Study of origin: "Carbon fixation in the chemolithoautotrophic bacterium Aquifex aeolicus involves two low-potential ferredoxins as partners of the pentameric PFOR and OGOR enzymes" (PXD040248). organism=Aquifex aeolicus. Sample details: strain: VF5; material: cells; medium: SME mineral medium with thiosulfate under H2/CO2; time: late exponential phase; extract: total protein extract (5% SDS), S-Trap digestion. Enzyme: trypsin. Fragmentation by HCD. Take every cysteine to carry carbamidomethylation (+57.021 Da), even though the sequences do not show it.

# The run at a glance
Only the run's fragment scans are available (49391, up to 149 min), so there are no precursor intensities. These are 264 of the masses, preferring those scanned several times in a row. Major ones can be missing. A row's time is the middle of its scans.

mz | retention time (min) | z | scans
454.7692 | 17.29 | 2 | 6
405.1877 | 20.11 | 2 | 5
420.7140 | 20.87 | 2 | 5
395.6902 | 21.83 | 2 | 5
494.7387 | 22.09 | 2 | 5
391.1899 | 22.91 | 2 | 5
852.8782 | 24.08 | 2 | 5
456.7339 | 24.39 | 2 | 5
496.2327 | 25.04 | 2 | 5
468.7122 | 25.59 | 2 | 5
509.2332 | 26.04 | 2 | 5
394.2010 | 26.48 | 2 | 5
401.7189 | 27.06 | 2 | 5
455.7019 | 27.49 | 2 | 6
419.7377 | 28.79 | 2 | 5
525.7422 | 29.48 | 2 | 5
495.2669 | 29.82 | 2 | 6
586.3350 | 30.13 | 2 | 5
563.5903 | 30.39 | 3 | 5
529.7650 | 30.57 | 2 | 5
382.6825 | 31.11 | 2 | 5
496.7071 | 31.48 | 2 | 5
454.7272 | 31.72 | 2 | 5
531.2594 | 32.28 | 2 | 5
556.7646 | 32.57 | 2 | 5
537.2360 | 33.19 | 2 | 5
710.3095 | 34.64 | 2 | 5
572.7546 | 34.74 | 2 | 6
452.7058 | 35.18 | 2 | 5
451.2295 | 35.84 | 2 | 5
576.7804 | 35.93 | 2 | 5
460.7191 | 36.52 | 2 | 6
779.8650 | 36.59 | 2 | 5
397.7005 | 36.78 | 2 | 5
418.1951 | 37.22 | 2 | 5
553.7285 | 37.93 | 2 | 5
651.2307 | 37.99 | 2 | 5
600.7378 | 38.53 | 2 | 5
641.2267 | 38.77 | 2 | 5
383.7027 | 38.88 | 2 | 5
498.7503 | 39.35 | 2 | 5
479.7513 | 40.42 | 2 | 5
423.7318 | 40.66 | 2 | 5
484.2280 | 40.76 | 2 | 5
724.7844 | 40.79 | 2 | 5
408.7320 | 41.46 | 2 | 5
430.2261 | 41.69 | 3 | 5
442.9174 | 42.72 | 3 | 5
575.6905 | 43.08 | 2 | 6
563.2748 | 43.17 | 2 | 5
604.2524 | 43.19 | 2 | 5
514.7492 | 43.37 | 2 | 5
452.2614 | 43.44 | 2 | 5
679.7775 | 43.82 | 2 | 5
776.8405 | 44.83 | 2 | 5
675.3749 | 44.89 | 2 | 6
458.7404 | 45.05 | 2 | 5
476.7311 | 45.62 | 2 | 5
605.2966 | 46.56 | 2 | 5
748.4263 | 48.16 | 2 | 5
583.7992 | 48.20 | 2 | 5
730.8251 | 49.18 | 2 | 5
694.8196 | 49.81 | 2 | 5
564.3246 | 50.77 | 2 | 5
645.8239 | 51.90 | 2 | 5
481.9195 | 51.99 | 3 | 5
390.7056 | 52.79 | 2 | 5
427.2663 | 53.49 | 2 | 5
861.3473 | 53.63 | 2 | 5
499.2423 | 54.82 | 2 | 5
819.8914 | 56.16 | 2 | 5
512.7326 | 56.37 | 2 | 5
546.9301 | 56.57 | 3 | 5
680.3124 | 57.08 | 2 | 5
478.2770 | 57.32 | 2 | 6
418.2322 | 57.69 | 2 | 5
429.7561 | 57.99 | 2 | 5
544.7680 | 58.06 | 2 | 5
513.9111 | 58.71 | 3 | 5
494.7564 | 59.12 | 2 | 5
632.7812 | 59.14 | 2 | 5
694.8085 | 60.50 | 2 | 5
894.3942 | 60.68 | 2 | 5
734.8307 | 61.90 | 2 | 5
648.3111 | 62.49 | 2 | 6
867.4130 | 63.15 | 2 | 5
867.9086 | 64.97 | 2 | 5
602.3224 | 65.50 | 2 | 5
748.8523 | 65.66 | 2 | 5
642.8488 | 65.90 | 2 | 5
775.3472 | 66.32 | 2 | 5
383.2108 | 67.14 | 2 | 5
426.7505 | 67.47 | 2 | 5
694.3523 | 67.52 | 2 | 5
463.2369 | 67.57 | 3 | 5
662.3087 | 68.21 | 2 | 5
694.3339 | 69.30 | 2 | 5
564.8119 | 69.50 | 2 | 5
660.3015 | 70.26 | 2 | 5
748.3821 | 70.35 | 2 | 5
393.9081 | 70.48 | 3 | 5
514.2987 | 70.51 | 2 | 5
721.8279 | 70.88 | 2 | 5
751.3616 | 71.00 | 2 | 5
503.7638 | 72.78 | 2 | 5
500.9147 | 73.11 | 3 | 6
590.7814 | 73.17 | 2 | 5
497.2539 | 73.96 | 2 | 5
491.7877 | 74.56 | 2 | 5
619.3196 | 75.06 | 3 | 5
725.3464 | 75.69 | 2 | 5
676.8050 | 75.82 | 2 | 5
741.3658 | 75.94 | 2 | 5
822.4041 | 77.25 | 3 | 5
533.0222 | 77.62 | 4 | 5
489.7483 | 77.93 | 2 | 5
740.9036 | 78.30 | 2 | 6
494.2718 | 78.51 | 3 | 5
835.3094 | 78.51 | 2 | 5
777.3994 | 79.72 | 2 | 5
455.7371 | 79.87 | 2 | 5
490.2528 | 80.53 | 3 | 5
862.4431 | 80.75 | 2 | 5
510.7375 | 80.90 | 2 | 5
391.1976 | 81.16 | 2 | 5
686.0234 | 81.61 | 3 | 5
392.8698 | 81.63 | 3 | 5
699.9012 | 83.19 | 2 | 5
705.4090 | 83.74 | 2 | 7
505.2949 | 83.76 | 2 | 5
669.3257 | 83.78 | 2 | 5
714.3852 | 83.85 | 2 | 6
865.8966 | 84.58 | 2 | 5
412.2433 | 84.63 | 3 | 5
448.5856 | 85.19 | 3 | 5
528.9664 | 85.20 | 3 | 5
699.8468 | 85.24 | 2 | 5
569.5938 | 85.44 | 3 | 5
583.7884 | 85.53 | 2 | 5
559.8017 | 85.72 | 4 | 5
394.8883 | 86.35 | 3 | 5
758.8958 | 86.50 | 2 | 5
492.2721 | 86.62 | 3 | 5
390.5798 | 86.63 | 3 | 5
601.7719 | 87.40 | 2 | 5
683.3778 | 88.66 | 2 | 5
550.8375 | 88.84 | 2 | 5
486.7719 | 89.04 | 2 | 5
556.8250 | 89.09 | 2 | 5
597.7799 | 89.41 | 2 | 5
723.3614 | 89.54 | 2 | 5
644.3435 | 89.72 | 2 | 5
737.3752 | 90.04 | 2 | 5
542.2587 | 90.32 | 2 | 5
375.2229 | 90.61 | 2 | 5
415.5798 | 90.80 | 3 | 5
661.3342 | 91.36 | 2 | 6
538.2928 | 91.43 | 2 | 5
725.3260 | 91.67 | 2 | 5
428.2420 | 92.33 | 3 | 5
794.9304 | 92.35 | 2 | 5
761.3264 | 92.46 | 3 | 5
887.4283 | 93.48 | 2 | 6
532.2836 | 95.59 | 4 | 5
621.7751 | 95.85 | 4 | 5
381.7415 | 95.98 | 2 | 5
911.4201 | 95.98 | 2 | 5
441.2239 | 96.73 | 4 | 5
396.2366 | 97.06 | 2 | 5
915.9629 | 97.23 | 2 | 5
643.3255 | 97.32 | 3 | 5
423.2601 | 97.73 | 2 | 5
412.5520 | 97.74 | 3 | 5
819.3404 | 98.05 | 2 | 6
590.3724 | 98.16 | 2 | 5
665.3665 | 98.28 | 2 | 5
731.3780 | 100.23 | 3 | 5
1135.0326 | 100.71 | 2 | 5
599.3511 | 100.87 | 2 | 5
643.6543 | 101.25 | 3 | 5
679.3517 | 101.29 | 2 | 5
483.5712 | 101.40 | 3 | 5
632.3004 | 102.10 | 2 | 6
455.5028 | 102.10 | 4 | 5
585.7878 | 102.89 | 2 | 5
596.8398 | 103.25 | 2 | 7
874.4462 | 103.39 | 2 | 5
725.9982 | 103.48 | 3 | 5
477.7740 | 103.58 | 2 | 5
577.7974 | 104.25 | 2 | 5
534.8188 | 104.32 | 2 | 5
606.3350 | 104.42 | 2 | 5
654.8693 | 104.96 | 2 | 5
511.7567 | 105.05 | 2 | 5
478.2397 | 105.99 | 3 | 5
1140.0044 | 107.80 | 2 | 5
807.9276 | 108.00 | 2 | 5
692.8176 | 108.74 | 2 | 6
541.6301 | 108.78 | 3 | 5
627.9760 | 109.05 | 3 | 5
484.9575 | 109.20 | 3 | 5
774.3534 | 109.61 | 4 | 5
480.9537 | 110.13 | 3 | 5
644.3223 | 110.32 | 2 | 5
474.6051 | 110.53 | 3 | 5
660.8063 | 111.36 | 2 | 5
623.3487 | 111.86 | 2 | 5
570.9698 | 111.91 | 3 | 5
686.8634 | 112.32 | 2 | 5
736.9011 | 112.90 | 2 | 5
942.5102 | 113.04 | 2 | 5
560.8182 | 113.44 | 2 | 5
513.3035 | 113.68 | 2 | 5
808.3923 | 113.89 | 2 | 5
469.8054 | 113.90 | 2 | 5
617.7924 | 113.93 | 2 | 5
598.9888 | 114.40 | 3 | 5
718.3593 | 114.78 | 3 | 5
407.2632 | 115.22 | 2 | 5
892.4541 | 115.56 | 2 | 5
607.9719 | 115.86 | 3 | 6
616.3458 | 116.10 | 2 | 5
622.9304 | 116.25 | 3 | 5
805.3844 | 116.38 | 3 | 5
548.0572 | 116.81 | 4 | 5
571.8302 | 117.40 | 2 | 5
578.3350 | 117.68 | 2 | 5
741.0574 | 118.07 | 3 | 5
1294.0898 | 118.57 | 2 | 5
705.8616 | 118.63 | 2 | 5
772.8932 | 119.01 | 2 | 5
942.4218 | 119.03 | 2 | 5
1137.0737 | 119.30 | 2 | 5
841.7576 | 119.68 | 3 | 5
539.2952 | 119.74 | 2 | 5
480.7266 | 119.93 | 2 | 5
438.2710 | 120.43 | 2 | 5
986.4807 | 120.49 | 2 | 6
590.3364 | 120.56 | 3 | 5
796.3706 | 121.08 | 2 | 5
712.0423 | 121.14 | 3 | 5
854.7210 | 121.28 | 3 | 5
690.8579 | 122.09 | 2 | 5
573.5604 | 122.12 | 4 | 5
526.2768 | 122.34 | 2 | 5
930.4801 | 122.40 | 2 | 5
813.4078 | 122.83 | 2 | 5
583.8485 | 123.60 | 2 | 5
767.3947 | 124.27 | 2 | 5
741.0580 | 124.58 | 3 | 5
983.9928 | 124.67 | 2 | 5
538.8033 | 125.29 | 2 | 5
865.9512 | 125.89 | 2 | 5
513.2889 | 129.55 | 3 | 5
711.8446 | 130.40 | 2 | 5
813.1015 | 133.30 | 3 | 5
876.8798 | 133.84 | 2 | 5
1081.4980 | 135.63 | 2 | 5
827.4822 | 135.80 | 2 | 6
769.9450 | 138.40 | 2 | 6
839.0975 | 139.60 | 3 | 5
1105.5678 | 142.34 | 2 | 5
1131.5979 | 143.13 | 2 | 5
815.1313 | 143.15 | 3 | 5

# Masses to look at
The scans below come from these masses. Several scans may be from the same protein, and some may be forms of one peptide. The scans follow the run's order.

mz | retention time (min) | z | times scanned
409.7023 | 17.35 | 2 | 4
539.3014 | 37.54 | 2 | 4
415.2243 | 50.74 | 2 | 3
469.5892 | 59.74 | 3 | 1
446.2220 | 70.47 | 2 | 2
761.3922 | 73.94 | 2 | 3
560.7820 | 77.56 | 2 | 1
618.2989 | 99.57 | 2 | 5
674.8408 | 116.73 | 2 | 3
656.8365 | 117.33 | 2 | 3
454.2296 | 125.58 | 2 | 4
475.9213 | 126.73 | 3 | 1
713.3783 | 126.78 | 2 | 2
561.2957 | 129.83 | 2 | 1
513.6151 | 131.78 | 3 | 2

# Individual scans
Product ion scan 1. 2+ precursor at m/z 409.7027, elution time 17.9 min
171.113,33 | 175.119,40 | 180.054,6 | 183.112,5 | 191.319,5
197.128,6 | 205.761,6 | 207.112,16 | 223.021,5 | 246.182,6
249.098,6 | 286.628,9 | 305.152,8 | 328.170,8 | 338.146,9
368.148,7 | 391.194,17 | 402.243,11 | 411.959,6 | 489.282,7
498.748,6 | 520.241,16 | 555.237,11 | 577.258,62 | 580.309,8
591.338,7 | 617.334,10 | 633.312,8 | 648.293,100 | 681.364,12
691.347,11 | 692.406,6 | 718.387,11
Peaks accounted for: y1+ at 175.119, y3+ at 391.194, y4+ at 520.241, y5+ at 577.258, y6+ at 648.293, b2+ at 171.113
Matches:
1. GLAGESER: 0.99
Source protein: Large ribosomal subunit protein uL30 (rpmD, O67562)

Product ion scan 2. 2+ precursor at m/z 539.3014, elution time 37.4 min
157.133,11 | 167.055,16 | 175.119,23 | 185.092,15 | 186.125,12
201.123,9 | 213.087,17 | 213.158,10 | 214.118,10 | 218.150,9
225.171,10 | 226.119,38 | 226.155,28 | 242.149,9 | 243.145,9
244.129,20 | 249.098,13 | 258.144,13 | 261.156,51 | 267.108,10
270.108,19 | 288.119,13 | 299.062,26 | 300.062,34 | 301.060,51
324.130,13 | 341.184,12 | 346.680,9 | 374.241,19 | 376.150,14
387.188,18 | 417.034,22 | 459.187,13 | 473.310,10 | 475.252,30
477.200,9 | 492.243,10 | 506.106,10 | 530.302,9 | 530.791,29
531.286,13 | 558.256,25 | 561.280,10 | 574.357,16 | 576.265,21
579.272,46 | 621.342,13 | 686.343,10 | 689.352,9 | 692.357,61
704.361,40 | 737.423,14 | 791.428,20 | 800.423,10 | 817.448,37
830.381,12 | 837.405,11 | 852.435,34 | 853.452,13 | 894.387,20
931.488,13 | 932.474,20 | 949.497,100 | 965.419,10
Peaks accounted for: y2+ at 261.156, y3+ at 374.241, y4+ at 473.310, y5+ at 574.357, y6+ at 737.423, y7+ at 852.435, y8+ at 949.497, y8++ at 475.252, b2+ at 226.155, b3+ at 341.184, b6+ at 704.361, b7+ at 817.448, b8+ at 931.488, y2-H2O+ at 243.145, y2-NH3+ at 244.129, y8-NH3+ at 932.474, b6-H2O+ at 686.343, b7-NH3+ at 800.423, parent-H2O++ at 530.302, parent-NH3++ at 530.791, int PDY at 376.150, int PDYT at 477.200, int PDYTV at 576.265, int PDYTVI at 689.352
Matches:
1. KPDYTVINK: 0.99
Source protein: Large ribosomal subunit protein uL30 (rpmD, O67562)

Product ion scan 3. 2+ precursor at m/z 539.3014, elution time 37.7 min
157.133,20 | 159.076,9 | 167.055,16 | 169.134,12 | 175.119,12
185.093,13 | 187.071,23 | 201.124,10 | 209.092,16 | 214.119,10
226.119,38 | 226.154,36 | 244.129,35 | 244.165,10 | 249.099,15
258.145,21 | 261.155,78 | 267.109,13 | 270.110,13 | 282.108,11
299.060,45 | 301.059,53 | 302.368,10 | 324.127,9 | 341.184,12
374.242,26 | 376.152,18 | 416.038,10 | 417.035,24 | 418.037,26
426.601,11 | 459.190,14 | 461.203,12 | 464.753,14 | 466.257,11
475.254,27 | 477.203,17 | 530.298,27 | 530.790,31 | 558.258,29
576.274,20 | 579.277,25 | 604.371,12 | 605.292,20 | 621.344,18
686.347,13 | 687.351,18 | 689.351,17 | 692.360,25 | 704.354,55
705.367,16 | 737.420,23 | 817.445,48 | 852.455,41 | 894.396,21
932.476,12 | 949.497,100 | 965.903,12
The same precursor as scan 2 and at about the same time. Shared peaks include scan 2's b6+, b7+, y2+, y3+, y6+, y7+, y8+ and y8++.
Peaks accounted for: y2+ at 261.155, y3+ at 374.242, y6+ at 737.420, y7+ at 852.455, y8+ at 949.497, y8++ at 475.254, b2+ at 226.154, b3+ at 341.184, b5+ at 605.292, b6+ at 704.354, b7+ at 817.445, y2-NH3+ at 244.129, y8-NH3+ at 932.476, b6-H2O+ at 686.347, parent-H2O++ at 530.298, parent-NH3++ at 530.790, int TV at 201.124, int PDY at 376.152, int PDYTVI at 689.351
Matches:
1. KPDYTVINK: 0.99
Source protein: Large ribosomal subunit protein uL30 (rpmD, O67562)

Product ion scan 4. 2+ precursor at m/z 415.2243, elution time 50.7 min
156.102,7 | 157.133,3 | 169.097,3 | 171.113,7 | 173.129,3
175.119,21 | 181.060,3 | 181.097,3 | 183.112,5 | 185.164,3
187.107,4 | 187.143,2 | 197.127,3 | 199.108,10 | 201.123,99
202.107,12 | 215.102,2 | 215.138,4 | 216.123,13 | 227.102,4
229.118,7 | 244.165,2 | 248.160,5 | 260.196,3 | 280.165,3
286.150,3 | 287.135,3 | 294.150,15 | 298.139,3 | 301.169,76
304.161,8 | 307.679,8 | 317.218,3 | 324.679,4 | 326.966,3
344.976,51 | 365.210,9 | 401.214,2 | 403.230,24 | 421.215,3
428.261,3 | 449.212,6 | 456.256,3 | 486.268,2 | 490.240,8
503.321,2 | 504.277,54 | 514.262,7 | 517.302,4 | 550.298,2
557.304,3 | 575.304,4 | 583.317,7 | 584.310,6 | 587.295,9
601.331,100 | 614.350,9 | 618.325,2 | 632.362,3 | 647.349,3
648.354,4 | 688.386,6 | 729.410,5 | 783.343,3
Peaks accounted for: y1+ at 175.119, y2+ at 304.161, y3+ at 403.230, y4+ at 504.277, y5+ at 601.331, y5++ at 301.169, b2+ at 229.118, y2-H2O+ at 286.150, y2-NH3+ at 287.135, y4-H2O+ at 486.268, y5-H2O+ at 583.317, a2+ at 201.123, int PT-CO at 171.113, int PT-H2O at 181.097, int PT at 199.108
Matches:
1. DIPTVER: 0.99
Source protein: Large ribosomal subunit protein uL30 (rpmD, O67562)

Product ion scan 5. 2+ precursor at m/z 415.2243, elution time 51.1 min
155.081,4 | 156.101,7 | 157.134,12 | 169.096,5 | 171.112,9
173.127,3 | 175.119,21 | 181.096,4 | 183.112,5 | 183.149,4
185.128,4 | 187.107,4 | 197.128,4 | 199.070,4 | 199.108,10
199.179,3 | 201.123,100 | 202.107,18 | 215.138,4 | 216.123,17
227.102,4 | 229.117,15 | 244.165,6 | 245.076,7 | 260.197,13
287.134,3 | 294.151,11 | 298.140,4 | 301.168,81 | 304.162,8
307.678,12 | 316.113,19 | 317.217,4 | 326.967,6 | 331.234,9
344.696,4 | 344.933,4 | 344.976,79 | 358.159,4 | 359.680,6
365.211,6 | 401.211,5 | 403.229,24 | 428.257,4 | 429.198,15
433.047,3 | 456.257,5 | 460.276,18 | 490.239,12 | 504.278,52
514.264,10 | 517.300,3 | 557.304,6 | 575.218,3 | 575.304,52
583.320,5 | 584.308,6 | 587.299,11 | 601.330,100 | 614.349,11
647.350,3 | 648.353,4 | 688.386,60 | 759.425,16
The same precursor as scan 4 and at about the same time. Recurring here: scan 4's b2+, y1+, y2+, y3+, y4+, y5+ and y5++.
Peaks accounted for: y1+ at 175.119, y2+ at 304.162, y3+ at 403.229, y4+ at 504.278, y5+ at 601.330, y5++ at 301.168, b2+ at 229.117, y2-NH3+ at 287.134, y5-H2O+ at 583.320, y5-NH3+ at 584.308, a2+ at 201.123, int PT-CO at 171.112, int PT-H2O at 181.096, int PT at 199.108
Matches:
1. DIPTVER: 0.99
Source protein: Large ribosomal subunit protein uL30 (rpmD, O67562)

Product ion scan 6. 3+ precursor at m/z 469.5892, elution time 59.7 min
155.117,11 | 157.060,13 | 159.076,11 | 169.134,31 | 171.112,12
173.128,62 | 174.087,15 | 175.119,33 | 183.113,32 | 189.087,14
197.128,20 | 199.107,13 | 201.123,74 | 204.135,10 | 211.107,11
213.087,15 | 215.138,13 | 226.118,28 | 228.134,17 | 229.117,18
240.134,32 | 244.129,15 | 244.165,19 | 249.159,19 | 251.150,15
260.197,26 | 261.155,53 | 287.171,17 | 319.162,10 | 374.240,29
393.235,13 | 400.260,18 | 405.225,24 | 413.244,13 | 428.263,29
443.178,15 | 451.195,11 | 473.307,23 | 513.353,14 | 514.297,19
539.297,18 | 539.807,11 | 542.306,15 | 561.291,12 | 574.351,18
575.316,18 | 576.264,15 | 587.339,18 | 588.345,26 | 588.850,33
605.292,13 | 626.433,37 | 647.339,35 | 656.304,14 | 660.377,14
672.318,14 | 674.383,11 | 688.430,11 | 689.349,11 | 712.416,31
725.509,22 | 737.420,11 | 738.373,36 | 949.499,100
Relative to scan 2, this peptide measures about 329.16 Da heavier. The peaks in common include that scan's y2+, y3+, y4+, y5+, y6+ and y8+.
Peaks accounted for: y2+ at 261.155, y3+ at 374.240, y4+ at 473.307, y5+ at 574.351, y6+ at 737.420, y8+ at 949.499, y9++ at 539.297, y11++ at 647.339, b2+ at 201.123, y2-NH3+ at 244.129, b2-H2O+ at 183.113, a2+ at 173.128, int PDYTV at 576.264, int PDYTVI at 689.349
Matches:
1. LSEKPDYTVINK: 0.99
Source protein: Large ribosomal subunit protein uL30 (rpmD, O67562)

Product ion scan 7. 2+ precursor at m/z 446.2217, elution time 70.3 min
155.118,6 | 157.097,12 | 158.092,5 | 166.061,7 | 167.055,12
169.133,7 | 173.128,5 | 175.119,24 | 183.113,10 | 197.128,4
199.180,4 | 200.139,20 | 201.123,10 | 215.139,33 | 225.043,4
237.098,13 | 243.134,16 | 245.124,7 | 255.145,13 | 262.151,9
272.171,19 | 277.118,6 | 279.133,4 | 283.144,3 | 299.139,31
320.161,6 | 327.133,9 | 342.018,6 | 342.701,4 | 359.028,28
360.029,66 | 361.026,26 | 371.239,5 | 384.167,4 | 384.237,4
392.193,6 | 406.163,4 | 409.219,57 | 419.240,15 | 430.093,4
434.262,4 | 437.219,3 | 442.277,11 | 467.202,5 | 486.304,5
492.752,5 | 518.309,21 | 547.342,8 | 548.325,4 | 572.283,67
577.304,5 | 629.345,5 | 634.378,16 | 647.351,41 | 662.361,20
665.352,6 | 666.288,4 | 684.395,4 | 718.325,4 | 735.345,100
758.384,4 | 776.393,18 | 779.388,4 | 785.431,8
Peaks accounted for: y1+ at 175.119, y2+ at 262.151, y3+ at 409.219, y4+ at 572.283, y5+ at 735.345, b2+ at 157.097, b3+ at 320.161, y1-NH3+ at 158.092, y2-NH3+ at 245.124, y3-NH3+ at 392.193, y5-NH3+ at 718.325, parent-H2O++ at 437.219
Matches:
1. GVYYFSR: 0.99
Source protein: Large ribosomal subunit protein uL30 (rpmD, O67562)

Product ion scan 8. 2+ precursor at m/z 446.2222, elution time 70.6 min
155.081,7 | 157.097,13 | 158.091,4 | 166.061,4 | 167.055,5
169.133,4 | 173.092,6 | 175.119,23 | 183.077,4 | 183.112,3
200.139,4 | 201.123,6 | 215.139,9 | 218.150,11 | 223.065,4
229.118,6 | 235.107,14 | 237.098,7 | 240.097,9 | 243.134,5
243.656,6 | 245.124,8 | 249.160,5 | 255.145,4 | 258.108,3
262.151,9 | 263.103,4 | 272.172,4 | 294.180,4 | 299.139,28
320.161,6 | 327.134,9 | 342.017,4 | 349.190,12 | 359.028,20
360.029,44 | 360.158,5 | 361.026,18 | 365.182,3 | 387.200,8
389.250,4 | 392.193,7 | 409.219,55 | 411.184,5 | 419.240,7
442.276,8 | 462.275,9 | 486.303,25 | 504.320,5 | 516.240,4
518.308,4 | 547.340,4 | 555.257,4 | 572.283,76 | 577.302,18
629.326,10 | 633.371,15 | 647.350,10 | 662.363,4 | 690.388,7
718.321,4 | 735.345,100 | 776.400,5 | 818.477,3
The same precursor as scan 7 and at about the same time. Recurring here: that scan's b2+, b3+, y1+, y2+, y3+, y4+ and y5+.
Peaks accounted for: y1+ at 175.119, y2+ at 262.151, y3+ at 409.219, y4+ at 572.283, y5+ at 735.345, b2+ at 157.097, b3+ at 320.161, y1-NH3+ at 158.091, y2-NH3+ at 245.124, y3-NH3+ at 392.193, y4-NH3+ at 555.257, y5-NH3+ at 718.321, int FS at 235.107, int YY-CO at 299.139, int YY at 327.134
Matches:
1. GVYYFSR: 0.99
Source protein: Large ribosomal subunit protein uL30 (rpmD, O67562)

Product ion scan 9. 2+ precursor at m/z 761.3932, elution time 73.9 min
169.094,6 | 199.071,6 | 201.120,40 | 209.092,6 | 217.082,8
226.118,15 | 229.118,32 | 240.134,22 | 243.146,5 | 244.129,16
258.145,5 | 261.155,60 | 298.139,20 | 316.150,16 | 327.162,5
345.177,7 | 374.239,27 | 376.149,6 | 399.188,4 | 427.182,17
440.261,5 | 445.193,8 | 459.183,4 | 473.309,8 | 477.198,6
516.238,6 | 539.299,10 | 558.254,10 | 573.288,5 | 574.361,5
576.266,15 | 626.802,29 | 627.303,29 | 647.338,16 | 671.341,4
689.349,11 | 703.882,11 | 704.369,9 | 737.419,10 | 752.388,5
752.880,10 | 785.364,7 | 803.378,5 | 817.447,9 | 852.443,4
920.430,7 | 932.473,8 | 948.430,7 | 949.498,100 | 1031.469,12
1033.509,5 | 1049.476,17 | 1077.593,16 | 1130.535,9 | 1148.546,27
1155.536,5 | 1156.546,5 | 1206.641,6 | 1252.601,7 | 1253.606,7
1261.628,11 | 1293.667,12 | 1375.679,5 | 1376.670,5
Relative to scan 6, this peptide measures about 115.03 Da heavier. Shared peaks include that scan's y2+, y3+, y4+, y5+, y6+, y8+, y9++ and y11++. Shifted by that mass: scan 6's b2+ to 316.150 (b3+ here).
Peaks accounted for: y2+ at 261.155, y3+ at 374.239, y4+ at 473.309, y5+ at 574.361, y6+ at 737.419, y7+ at 852.443, y8+ at 949.498, y9+ at 1077.593, y9++ at 539.299, y10+ at 1206.641, y11+ at 1293.667, y11++ at 647.338, y12++ at 703.882, b2+ at 229.118, b3+ at 316.150, b4+ at 445.193, b5+ at 573.288, b7+ at 785.364, b8+ at 948.430, b9+ at 1049.476, b10+ at 1148.546, b11+ at 1261.628, b12+ at 1375.679, y2-H2O+ at 243.146, y2-NH3+ at 244.129, y8-NH3+ at 932.473, b3-H2O+ at 298.139, b4-H2O+ at 427.182, b6-NH3++ at 327.162, b9-H2O+ at 1031.469, b9-H2O++ at 516.238, b10-H2O+ at 1130.535, a8+ at 920.430, parent-H2O++ at 752.388, parent-NH3++ at 752.880, int SE-H2O at 199.071, int SE at 217.082, int EK-H2O at 240.134, int EK at 258.145, int SEK at 345.177, int PDY at 376.149, int PDYT at 477.198, int PDYTV at 576.266, int PDYTVI at 689.349
Matches:
1. DLSEKPDYTVINK: 0.99
Source protein: Large ribosomal subunit protein uL30 (rpmD, O67562)

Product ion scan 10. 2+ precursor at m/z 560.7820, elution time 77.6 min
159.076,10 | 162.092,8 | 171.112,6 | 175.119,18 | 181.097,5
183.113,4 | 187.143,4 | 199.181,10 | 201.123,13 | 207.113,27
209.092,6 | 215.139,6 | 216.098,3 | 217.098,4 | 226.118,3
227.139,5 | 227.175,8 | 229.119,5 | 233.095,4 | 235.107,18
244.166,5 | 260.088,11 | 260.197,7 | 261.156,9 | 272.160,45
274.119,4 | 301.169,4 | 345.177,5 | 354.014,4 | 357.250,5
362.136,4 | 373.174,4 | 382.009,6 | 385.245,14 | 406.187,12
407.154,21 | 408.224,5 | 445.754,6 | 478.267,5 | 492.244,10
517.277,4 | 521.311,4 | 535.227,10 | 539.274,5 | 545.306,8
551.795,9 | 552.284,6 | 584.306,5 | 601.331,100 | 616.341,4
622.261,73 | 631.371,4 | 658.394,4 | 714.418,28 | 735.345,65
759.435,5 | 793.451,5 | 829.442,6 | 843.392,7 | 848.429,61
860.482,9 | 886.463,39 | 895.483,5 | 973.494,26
Relative to scan 4, the neutral mass is about 291.12 Da heavier. Shared peaks include that scan's y1+, y5+ and y5++.
Peaks accounted for: y1+ at 175.119, y5+ at 601.331, y5++ at 301.169, y6+ at 714.418, y7+ at 829.442, y8+ at 886.463, y9+ at 973.494, b2+ at 235.107, b4+ at 407.154, y5-NH3+ at 584.306, b2-H2O+ at 217.098, b3-H2O+ at 274.119, a2+ at 207.113, int SGD at 260.088, int SGDI at 373.174
Matches:
1. FSGDIPTVER: 0.90
Source protein: Large ribosomal subunit protein uL30 (rpmD, O67562)

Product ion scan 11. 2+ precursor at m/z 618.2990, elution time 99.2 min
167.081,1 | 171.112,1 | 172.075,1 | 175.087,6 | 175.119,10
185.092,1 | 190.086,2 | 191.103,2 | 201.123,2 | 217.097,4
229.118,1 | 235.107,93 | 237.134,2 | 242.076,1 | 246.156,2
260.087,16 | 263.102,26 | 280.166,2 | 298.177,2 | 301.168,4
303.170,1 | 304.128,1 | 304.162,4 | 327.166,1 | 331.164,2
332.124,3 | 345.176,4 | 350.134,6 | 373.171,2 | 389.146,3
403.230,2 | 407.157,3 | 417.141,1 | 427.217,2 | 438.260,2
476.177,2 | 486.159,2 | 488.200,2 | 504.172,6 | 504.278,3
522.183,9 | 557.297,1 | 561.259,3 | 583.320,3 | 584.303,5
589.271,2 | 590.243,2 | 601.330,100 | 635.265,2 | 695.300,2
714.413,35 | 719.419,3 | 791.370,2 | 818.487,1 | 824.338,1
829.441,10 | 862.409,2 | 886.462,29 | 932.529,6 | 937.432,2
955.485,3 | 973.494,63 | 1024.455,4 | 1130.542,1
Against scan 10, the neutral mass is about 115.03 Da heavier. Shared peaks include scan 10's y1+, y5+, y5++, y6+, y7+, y8+ and y9+. Shifted by that mass: scan 10's b2+ to 350.134 (b3+ here), b4+ to 522.183 (b5+ here).
Peaks accounted for: y1+ at 175.119, y2+ at 304.162, y3+ at 403.230, y4+ at 504.278, y5+ at 601.330, y5++ at 301.168, y6+ at 714.413, y7+ at 829.441, y8+ at 886.462, y9+ at 973.494, b2+ at 263.102, b3+ at 350.134, b4+ at 407.157, b5+ at 522.183, b6+ at 635.265, y5-H2O+ at 583.320, y5-NH3+ at 584.303, y9-H2O+ at 955.485, b3-H2O+ at 332.124, b4-H2O+ at 389.146, b5-H2O+ at 504.172, a2+ at 235.107, int TV at 201.123, int DI at 229.118, int SGD-H2O at 242.076, int SGD at 260.087, int PTV-H2O at 280.166, int PTV at 298.177, int SGDI at 373.171, int DIPT at 427.217
Matches:
1. DFSGDIPTVER: 0.99
Source protein: Large ribosomal subunit protein uL30 (rpmD, O67562)

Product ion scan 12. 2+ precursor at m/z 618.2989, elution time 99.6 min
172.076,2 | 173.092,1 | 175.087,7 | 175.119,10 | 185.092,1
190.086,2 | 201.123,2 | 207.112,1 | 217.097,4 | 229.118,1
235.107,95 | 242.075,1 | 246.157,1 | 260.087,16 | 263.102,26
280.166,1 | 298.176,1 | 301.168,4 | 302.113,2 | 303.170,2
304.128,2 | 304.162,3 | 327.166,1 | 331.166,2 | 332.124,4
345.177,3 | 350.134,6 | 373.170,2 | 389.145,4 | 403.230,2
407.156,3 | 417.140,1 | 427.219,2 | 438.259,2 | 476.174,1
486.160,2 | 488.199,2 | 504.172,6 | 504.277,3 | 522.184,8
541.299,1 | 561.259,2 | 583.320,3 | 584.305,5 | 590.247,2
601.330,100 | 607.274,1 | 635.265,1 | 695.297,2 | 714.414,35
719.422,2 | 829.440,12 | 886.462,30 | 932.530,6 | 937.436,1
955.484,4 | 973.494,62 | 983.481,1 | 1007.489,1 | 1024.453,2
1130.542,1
The same precursor as scan 11 and at about the same time. Recurring here: scan 11's y3+, y4+, y5+, y5++, y6+, y7+, y8+ and y9+.
Peaks accounted for: y1+ at 175.119, y2+ at 304.162, y3+ at 403.230, y4+ at 504.277, y5+ at 601.330, y5++ at 301.168, y6+ at 714.414, y7+ at 829.440, y8+ at 886.462, y9+ at 973.494, b2+ at 263.102, b3+ at 350.134, b4+ at 407.156, b5+ at 522.184, b6+ at 635.265, y5-H2O+ at 583.320, y5-NH3+ at 584.305, y9-H2O+ at 955.484, b3-H2O+ at 332.124, b4-H2O+ at 389.145, b5-H2O+ at 504.172, a2+ at 235.107, a6+ at 607.274, int TV at 201.123, int DI at 229.118, int SGD-H2O at 242.075, int SGD at 260.087, int PTV-H2O at 280.166, int PTV at 298.176, int SGDI at 373.170, int DIPT at 427.219
Matches:
1. DFSGDIPTVER: 0.99
Source protein: Large ribosomal subunit protein uL30 (rpmD, O67562)

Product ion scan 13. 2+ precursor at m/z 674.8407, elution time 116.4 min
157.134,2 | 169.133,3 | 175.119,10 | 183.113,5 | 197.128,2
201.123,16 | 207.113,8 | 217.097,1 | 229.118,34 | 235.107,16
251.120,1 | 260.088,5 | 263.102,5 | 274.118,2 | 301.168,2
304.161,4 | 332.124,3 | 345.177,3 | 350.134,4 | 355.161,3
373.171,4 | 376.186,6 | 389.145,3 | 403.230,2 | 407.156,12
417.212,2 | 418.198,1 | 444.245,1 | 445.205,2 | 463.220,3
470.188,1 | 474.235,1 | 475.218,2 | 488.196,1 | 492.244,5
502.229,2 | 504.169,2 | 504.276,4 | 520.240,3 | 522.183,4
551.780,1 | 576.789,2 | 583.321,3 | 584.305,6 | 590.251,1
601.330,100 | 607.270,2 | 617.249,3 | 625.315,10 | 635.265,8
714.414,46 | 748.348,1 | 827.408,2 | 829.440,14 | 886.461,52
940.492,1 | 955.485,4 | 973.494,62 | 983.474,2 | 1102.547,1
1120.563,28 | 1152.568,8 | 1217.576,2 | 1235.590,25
Compared with scan 11, the neutral mass is about 113.08 Da heavier. Recurring here: scan 11's y2+, y3+, y4+, y5+, y6+, y7+, y8+ and y9+. Moved by the same mass: that scan's b2+ to 376.186 (b3+ here), b3+ to 463.220 (b4+ here), b4+ to 520.240 (b5+ here), b5+ to 635.265 (b6+ here), b6+ to 748.348 (b7+ here).
Peaks accounted for: y1+ at 175.119, y2+ at 304.161, y3+ at 403.230, y4+ at 504.276, y5+ at 601.330, y6+ at 714.414, y7+ at 829.440, y8+ at 886.461, y9+ at 973.494, y10+ at 1120.563, y11+ at 1235.590, b2+ at 229.118, b3+ at 376.186, b4+ at 463.220, b5+ at 520.240, b6+ at 635.265, b7+ at 748.348, y5-H2O+ at 583.321, y5-NH3+ at 584.305, y9-H2O+ at 955.485, y10-H2O+ at 1102.547, y10-H2O++ at 551.780, y11-H2O+ at 1217.576, b4-H2O+ at 445.205, b5-H2O+ at 502.229, a2+ at 201.123, a5+ at 492.244, a6+ at 607.270, int FS-CO at 207.113, int FS-H2O at 217.097, int FS at 235.107, int SGD at 260.088, int DF at 263.102, int DFS-H2O at 332.124, int DFS at 350.134, int SGDI at 373.171, int DFSG at 407.156
Matches:
1. IDFSGDIPTVER: 0.99
Source protein: Large ribosomal subunit protein uL30 (rpmD, O67562)

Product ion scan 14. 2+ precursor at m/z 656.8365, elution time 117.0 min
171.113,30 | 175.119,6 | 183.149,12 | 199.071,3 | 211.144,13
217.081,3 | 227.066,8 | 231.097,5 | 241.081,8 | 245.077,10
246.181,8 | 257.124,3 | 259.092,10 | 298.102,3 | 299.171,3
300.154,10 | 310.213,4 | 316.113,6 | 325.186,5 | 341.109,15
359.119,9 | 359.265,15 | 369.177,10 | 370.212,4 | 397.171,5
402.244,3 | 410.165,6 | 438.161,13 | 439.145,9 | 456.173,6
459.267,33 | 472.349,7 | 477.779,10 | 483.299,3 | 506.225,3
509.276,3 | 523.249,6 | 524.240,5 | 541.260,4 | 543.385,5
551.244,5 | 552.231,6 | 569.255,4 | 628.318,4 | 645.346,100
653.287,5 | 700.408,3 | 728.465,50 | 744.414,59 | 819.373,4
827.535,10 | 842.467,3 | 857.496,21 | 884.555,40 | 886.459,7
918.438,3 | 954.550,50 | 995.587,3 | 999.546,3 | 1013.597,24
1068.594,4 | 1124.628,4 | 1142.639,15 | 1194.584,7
Peaks accounted for: y1+ at 175.119, y3+ at 402.244, y4+ at 459.267, y5+ at 645.346, y6+ at 744.414, y7+ at 857.496, y8+ at 954.550, y8++ at 477.779, y9+ at 1068.594, b2+ at 245.077, b3+ at 359.119, b4+ at 456.173, b5+ at 569.255, y5-NH3+ at 628.318, b2-H2O+ at 227.066, b3-H2O+ at 341.109, b4-H2O+ at 438.161, b4-NH3+ at 439.145, b5-H2O+ at 551.244, b5-NH3+ at 552.231, a2+ at 217.081, a5+ at 541.260, int PL-CO at 183.149, int PL at 211.144, int PLV at 310.213, int NPL at 325.186
Matches:
1. EDNPLVWGNIR: 0.99
Source protein: Large ribosomal subunit protein uL30 (rpmD, O67562)

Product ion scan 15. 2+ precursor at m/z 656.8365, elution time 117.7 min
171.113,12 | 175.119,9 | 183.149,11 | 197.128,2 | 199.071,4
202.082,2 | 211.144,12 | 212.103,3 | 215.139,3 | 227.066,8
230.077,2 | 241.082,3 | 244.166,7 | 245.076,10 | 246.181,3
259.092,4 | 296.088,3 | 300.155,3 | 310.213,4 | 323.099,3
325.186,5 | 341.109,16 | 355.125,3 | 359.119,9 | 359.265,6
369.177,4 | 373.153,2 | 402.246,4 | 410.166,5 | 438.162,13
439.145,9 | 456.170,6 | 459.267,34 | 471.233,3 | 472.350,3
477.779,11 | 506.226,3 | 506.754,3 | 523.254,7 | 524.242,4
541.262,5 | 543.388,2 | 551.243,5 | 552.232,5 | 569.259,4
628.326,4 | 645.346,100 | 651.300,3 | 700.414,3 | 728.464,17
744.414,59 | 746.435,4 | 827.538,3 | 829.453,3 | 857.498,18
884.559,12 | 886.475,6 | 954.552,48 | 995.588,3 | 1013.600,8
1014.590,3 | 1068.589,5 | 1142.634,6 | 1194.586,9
The same precursor as scan 14. Recurring here: that scan's y3+, y4+, y5+, y6+, y7+, y8+, y8++ and y9+.
Peaks accounted for: y1+ at 175.119, y3+ at 402.246, y4+ at 459.267, y5+ at 645.346, y6+ at 744.414, y7+ at 857.498, y8+ at 954.552, y8++ at 477.779, y9+ at 1068.589, b2+ at 245.076, b3+ at 359.119, b4+ at 456.170, b5+ at 569.259, b2-H2O+ at 227.066, b3-H2O+ at 341.109, b4-H2O+ at 438.162, b4-NH3+ at 439.145, b5-H2O+ at 551.243, b5-NH3+ at 552.232, b6-NH3+ at 651.300, a5+ at 541.262, int PL-CO at 183.149, int DN-CO at 202.082, int PL at 211.144, int NP at 212.103, int DN at 230.077, int PLV at 310.213, int NPL at 325.186, int WGNI at 471.233
Matches:
1. EDNPLVWGNIR: 0.99
Source protein: Large ribosomal subunit protein uL30 (rpmD, O67562)

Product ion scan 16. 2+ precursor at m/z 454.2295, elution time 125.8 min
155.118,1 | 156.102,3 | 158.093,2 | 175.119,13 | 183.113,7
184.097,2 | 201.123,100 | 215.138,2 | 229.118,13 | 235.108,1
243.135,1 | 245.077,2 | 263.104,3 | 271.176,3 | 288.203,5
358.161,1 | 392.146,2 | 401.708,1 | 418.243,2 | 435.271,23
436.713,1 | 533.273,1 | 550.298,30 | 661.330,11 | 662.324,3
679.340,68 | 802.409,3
Peaks accounted for: y1+ at 175.119, y2+ at 288.203, y3+ at 435.271, y4+ at 550.298, y5+ at 679.340, b2+ at 229.118, b3+ at 358.161, y1-NH3+ at 158.093, y2-NH3+ at 271.176, y3-NH3+ at 418.243, y4-NH3+ at 533.273, y5-H2O+ at 661.330, a2+ at 201.123, int LE-CO at 215.138, int DF-CO at 235.108, int LE at 243.135, int ED at 245.077, int DF at 263.104, int EDF at 392.146
Matches:
1. DLEDFLR: 0.99
Source protein: Large ribosomal subunit protein uL30 (rpmD, O67562)

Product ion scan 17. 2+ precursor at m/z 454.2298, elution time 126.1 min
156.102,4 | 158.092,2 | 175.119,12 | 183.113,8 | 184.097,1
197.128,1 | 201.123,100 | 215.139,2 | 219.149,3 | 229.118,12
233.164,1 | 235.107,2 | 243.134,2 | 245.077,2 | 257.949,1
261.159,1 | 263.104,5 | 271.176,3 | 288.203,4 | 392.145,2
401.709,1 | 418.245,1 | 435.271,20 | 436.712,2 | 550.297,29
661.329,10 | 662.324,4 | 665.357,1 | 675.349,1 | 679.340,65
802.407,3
Same precursor as scan 16 and at about the same time. Recurring here: that scan's b2+, y1+, y2+, y3+, y4+ and y5+.
Peaks accounted for: y1+ at 175.119, y2+ at 288.203, y3+ at 435.271, y4+ at 550.297, y5+ at 679.340, b2+ at 229.118, y1-NH3+ at 158.092, y2-NH3+ at 271.176, y3-NH3+ at 418.245, y5-H2O+ at 661.329, a2+ at 201.123, int LE-CO at 215.139, int FL-CO at 233.164, int DF-CO at 235.107, int LE at 243.134, int ED at 245.077, int FL at 261.159, int DF at 263.104, int EDF at 392.145
Matches:
1. DLEDFLR: 0.99
Source protein: Large ribosomal subunit protein uL30 (rpmD, O67562)

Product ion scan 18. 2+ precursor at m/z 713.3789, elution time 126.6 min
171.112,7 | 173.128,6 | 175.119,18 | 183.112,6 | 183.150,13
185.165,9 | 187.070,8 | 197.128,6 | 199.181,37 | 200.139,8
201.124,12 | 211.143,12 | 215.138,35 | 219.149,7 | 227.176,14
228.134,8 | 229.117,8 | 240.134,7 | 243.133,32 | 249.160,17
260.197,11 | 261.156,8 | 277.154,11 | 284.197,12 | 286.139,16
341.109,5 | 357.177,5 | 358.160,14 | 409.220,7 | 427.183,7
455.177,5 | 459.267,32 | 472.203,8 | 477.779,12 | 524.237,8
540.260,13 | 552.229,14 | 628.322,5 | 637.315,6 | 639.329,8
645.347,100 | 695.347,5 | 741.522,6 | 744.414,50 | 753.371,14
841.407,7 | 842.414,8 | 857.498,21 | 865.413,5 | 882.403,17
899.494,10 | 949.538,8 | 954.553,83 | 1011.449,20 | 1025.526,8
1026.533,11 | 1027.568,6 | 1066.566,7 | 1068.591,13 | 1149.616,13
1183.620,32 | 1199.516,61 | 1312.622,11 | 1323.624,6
Against scan 14, this peptide measures about 113.08 Da heavier. The peaks in common include that scan's y1+, y4+, y5+, y6+, y7+, y8+, y8++ and y9+. Shifted by that mass: scan 14's b2+ to 358.160 (b3+ here), b3+ to 472.203 (b4+ here).
Peaks accounted for: y1+ at 175.119, y4+ at 459.267, y5+ at 645.347, y6+ at 744.414, y7+ at 857.498, y8+ at 954.553, y8++ at 477.779, y9+ at 1068.591, y10+ at 1183.620, b2+ at 243.133, b3+ at 358.160, b4+ at 472.203, y5-NH3+ at 628.322, b4-NH3+ at 455.177, b5-NH3+ at 552.229, a2+ at 215.138, int PL-CO at 183.150, int NI-CO at 200.139, int PL at 211.143, int NI at 228.134
Matches:
1. LEDNPLVWGNIR: 0.99
Source protein: Large ribosomal subunit protein uL30 (rpmD, O67562)

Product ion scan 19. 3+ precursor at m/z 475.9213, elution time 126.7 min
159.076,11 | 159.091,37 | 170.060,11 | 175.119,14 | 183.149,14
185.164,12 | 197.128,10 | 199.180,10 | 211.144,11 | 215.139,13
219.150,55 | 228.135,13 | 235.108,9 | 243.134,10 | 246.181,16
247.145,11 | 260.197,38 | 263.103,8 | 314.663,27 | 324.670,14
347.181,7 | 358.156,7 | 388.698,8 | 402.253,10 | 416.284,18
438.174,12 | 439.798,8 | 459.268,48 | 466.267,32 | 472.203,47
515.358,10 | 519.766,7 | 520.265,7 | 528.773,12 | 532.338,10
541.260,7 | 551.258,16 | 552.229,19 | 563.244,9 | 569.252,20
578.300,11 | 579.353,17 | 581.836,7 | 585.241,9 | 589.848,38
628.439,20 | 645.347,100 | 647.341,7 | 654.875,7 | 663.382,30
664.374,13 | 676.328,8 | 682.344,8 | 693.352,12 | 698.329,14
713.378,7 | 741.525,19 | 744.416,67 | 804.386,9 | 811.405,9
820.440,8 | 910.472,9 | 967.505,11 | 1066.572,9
The same neutral mass as scan 18, in a different charge state and at about the same time. Recurring here: that scan's b2+, b3+, b4+, y1+, y4+, y5+ and y6+.
Peaks accounted for: y1+ at 175.119, y4+ at 459.268, y5+ at 645.347, y6+ at 744.416, b2+ at 243.134, b3+ at 358.156, b4+ at 472.203, b5+ at 569.252, b6+ at 682.344, y5-NH3++ at 314.663, b5-NH3+ at 552.229, a2+ at 215.139, a5+ at 541.260, parent++ at 713.378, imm W at 159.091
Matches:
1. LEDNPLVWGNIR: 0.99
Source protein: Large ribosomal subunit protein uL30 (rpmD, O67562)

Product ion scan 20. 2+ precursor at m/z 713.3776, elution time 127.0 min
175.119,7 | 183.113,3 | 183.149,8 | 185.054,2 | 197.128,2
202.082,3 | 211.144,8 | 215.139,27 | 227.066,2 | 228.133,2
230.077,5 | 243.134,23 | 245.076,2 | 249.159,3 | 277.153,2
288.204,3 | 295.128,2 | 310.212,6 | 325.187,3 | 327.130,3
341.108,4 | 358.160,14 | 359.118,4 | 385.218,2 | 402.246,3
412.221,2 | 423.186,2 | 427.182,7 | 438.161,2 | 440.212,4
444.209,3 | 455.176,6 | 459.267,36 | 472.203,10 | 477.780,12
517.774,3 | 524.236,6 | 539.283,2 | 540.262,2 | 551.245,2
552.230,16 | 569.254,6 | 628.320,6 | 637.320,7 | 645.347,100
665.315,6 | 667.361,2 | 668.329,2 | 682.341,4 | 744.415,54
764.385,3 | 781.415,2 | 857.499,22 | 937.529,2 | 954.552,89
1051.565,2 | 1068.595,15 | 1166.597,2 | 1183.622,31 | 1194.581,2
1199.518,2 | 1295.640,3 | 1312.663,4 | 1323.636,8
The same neutral mass as scan 19, at another charge and at about the same time. Shared peaks include scan 19's b3+, b4+, b5+, b6+, y1+, y4+, y5+ and y6+.
Peaks accounted for: y1+ at 175.119, y2+ at 288.204, y3+ at 402.246, y4+ at 459.267, y5+ at 645.347, y6+ at 744.415, y7+ at 857.499, y8+ at 954.552, y8++ at 477.780, y9+ at 1068.595, y10+ at 1183.622, y11+ at 1312.663, b2+ at 243.134, b3+ at 358.160, b4+ at 472.203, b5+ at 569.254, b6+ at 682.341, b7+ at 781.415, y3-NH3+ at 385.218, y5-NH3+ at 628.320, y8-NH3+ at 937.529, y9-NH3+ at 1051.565, y10-NH3+ at 1166.597, y11-NH3+ at 1295.640, b4-NH3+ at 455.176, b5-H2O+ at 551.245, b5-NH3+ at 552.230, b6-NH3+ at 665.315, b7-NH3+ at 764.385, a2+ at 215.139, a4+ at 444.209, int PL-CO at 183.149, int DN-CO at 202.082, int PL at 211.144, int ED-H2O at 227.066, int NI at 228.133, int DN at 230.077, int ED at 245.076, int PLV at 310.212, int NPL at 325.187, int DNP at 327.130, int EDN-H2O at 341.108, int EDN at 359.118, int DNPL at 440.212
Matches:
1. LEDNPLVWGNIR: 0.99
Source protein: Large ribosomal subunit protein uL30 (rpmD, O67562)

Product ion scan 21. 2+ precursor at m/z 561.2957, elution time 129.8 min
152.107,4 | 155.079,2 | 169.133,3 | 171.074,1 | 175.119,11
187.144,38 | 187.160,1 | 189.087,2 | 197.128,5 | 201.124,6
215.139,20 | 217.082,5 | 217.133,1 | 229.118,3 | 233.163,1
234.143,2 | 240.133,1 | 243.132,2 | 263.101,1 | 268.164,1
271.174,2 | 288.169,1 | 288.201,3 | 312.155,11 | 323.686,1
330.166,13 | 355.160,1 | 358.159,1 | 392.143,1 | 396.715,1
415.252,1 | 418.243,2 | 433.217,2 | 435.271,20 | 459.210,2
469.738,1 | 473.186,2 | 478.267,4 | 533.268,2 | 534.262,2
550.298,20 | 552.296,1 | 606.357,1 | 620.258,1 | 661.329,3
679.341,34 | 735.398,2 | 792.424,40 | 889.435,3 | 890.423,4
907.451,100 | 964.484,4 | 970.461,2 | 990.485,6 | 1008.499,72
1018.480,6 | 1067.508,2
Against scan 17, this peptide measures about 214.13 Da heavier. Shared peaks include scan 17's y1+, y2+, y3+, y4+ and y5+.
Peaks accounted for: y1+ at 175.119, y2+ at 288.201, y3+ at 435.271, y4+ at 550.298, y5+ at 679.341, y6+ at 792.424, y6++ at 396.715, y7+ at 907.451, y8+ at 1008.499, b2+ at 215.139, b3+ at 330.166, y2-NH3+ at 271.174, y3-NH3+ at 418.243, y4-NH3+ at 533.268, y5-H2O+ at 661.329, y7-H2O+ at 889.435, y7-NH3+ at 890.423, y8-H2O+ at 990.485, b2-H2O+ at 197.128, b3-H2O+ at 312.155, a2+ at 187.144, parent-H2O++ at 552.296, int TD-CO at 189.087, int DL-CO at 201.124, int TD at 217.082, int DL at 229.118, int LE at 243.132, int DF at 263.101, int DLE at 358.159, int EDF at 392.143, int TDLE at 459.210, int DLED at 473.186
Matches:
1. ITDLEDFLR: 0.99
Source protein: Large ribosomal subunit protein uL30 (rpmD, O67562)

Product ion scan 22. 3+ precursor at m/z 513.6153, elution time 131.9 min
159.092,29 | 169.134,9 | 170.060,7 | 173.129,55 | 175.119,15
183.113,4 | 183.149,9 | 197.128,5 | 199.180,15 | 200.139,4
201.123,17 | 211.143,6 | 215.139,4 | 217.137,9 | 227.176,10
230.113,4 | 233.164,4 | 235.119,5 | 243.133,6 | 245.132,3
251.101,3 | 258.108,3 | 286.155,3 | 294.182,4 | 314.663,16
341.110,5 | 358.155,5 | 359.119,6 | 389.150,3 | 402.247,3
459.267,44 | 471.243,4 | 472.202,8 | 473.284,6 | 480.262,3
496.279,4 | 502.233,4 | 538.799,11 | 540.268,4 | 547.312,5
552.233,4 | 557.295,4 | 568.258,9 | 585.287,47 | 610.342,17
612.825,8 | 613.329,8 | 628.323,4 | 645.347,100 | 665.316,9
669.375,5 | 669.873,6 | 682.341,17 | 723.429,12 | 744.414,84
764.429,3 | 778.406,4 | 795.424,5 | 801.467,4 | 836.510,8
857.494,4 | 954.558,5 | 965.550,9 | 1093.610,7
Against scan 18, this peptide measures about 113.08 Da heavier. The peaks in common include scan 18's y1+, y4+, y5+, y6+, y7+ and y8+. Shifted by that mass: that scan's b3+ to 471.243 (b4+ here), b4+ to 585.287 (b5+ here).
Peaks accounted for: y1+ at 175.119, y3+ at 402.247, y4+ at 459.267, y5+ at 645.347, y6+ at 744.414, y7+ at 857.494, y8+ at 954.558, b2+ at 227.176, b4+ at 471.243, b5+ at 585.287, b6+ at 682.341, b7+ at 795.424, y5-NH3+ at 628.323, y5-NH3++ at 314.663, b5-NH3+ at 568.258, b6-NH3+ at 665.316, a2+ at 199.180, a5+ at 557.295, int PL-CO at 183.149, int PL at 211.143, int LE-CO at 215.139, int LE at 243.133, int VW at 286.155, int EDN-H2O at 341.110, int EDN at 359.119, int LEDN at 472.202, imm W at 159.092
Matches:
1. ILEDNPLVWGNIR: 0.99
Source protein: Large ribosomal subunit protein uL30 (rpmD, O67562)

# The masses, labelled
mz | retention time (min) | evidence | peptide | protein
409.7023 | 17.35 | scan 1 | GLAGESER | rpmD
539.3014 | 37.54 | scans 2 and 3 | KPDYTVINK | rpmD
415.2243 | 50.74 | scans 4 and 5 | DIPTVER | rpmD
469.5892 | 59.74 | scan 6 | LSEKPDYTVINK | rpmD
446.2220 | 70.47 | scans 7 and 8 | GVYYFSR | rpmD
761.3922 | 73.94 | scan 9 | DLSEKPDYTVINK | rpmD
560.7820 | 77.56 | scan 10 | FSGDIPTVER | rpmD
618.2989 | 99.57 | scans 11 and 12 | DFSGDIPTVER | rpmD
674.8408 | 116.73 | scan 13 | IDFSGDIPTVER | rpmD
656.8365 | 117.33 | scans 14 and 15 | EDNPLVWGNIR | rpmD
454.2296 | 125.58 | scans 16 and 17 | DLEDFLR | rpmD
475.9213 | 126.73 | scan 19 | LEDNPLVWGNIR | rpmD
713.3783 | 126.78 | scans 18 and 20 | LEDNPLVWGNIR | rpmD
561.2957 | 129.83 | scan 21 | ITDLEDFLR | rpmD
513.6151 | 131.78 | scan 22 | ILEDNPLVWGNIR | rpmD

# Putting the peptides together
- Scans 1, 2, 3, 4, 5, 6, 7, 8, 9, 10, 11, 12, 13, 14, 15, 16, 17, 18, 19, 20, 21 and 22: 14 peptides of Large ribosomal subunit protein uL30 (rpmD, O67562). These scans cover residues 11-18, 36-48, 60-84 and 93-108 of its 125 residues.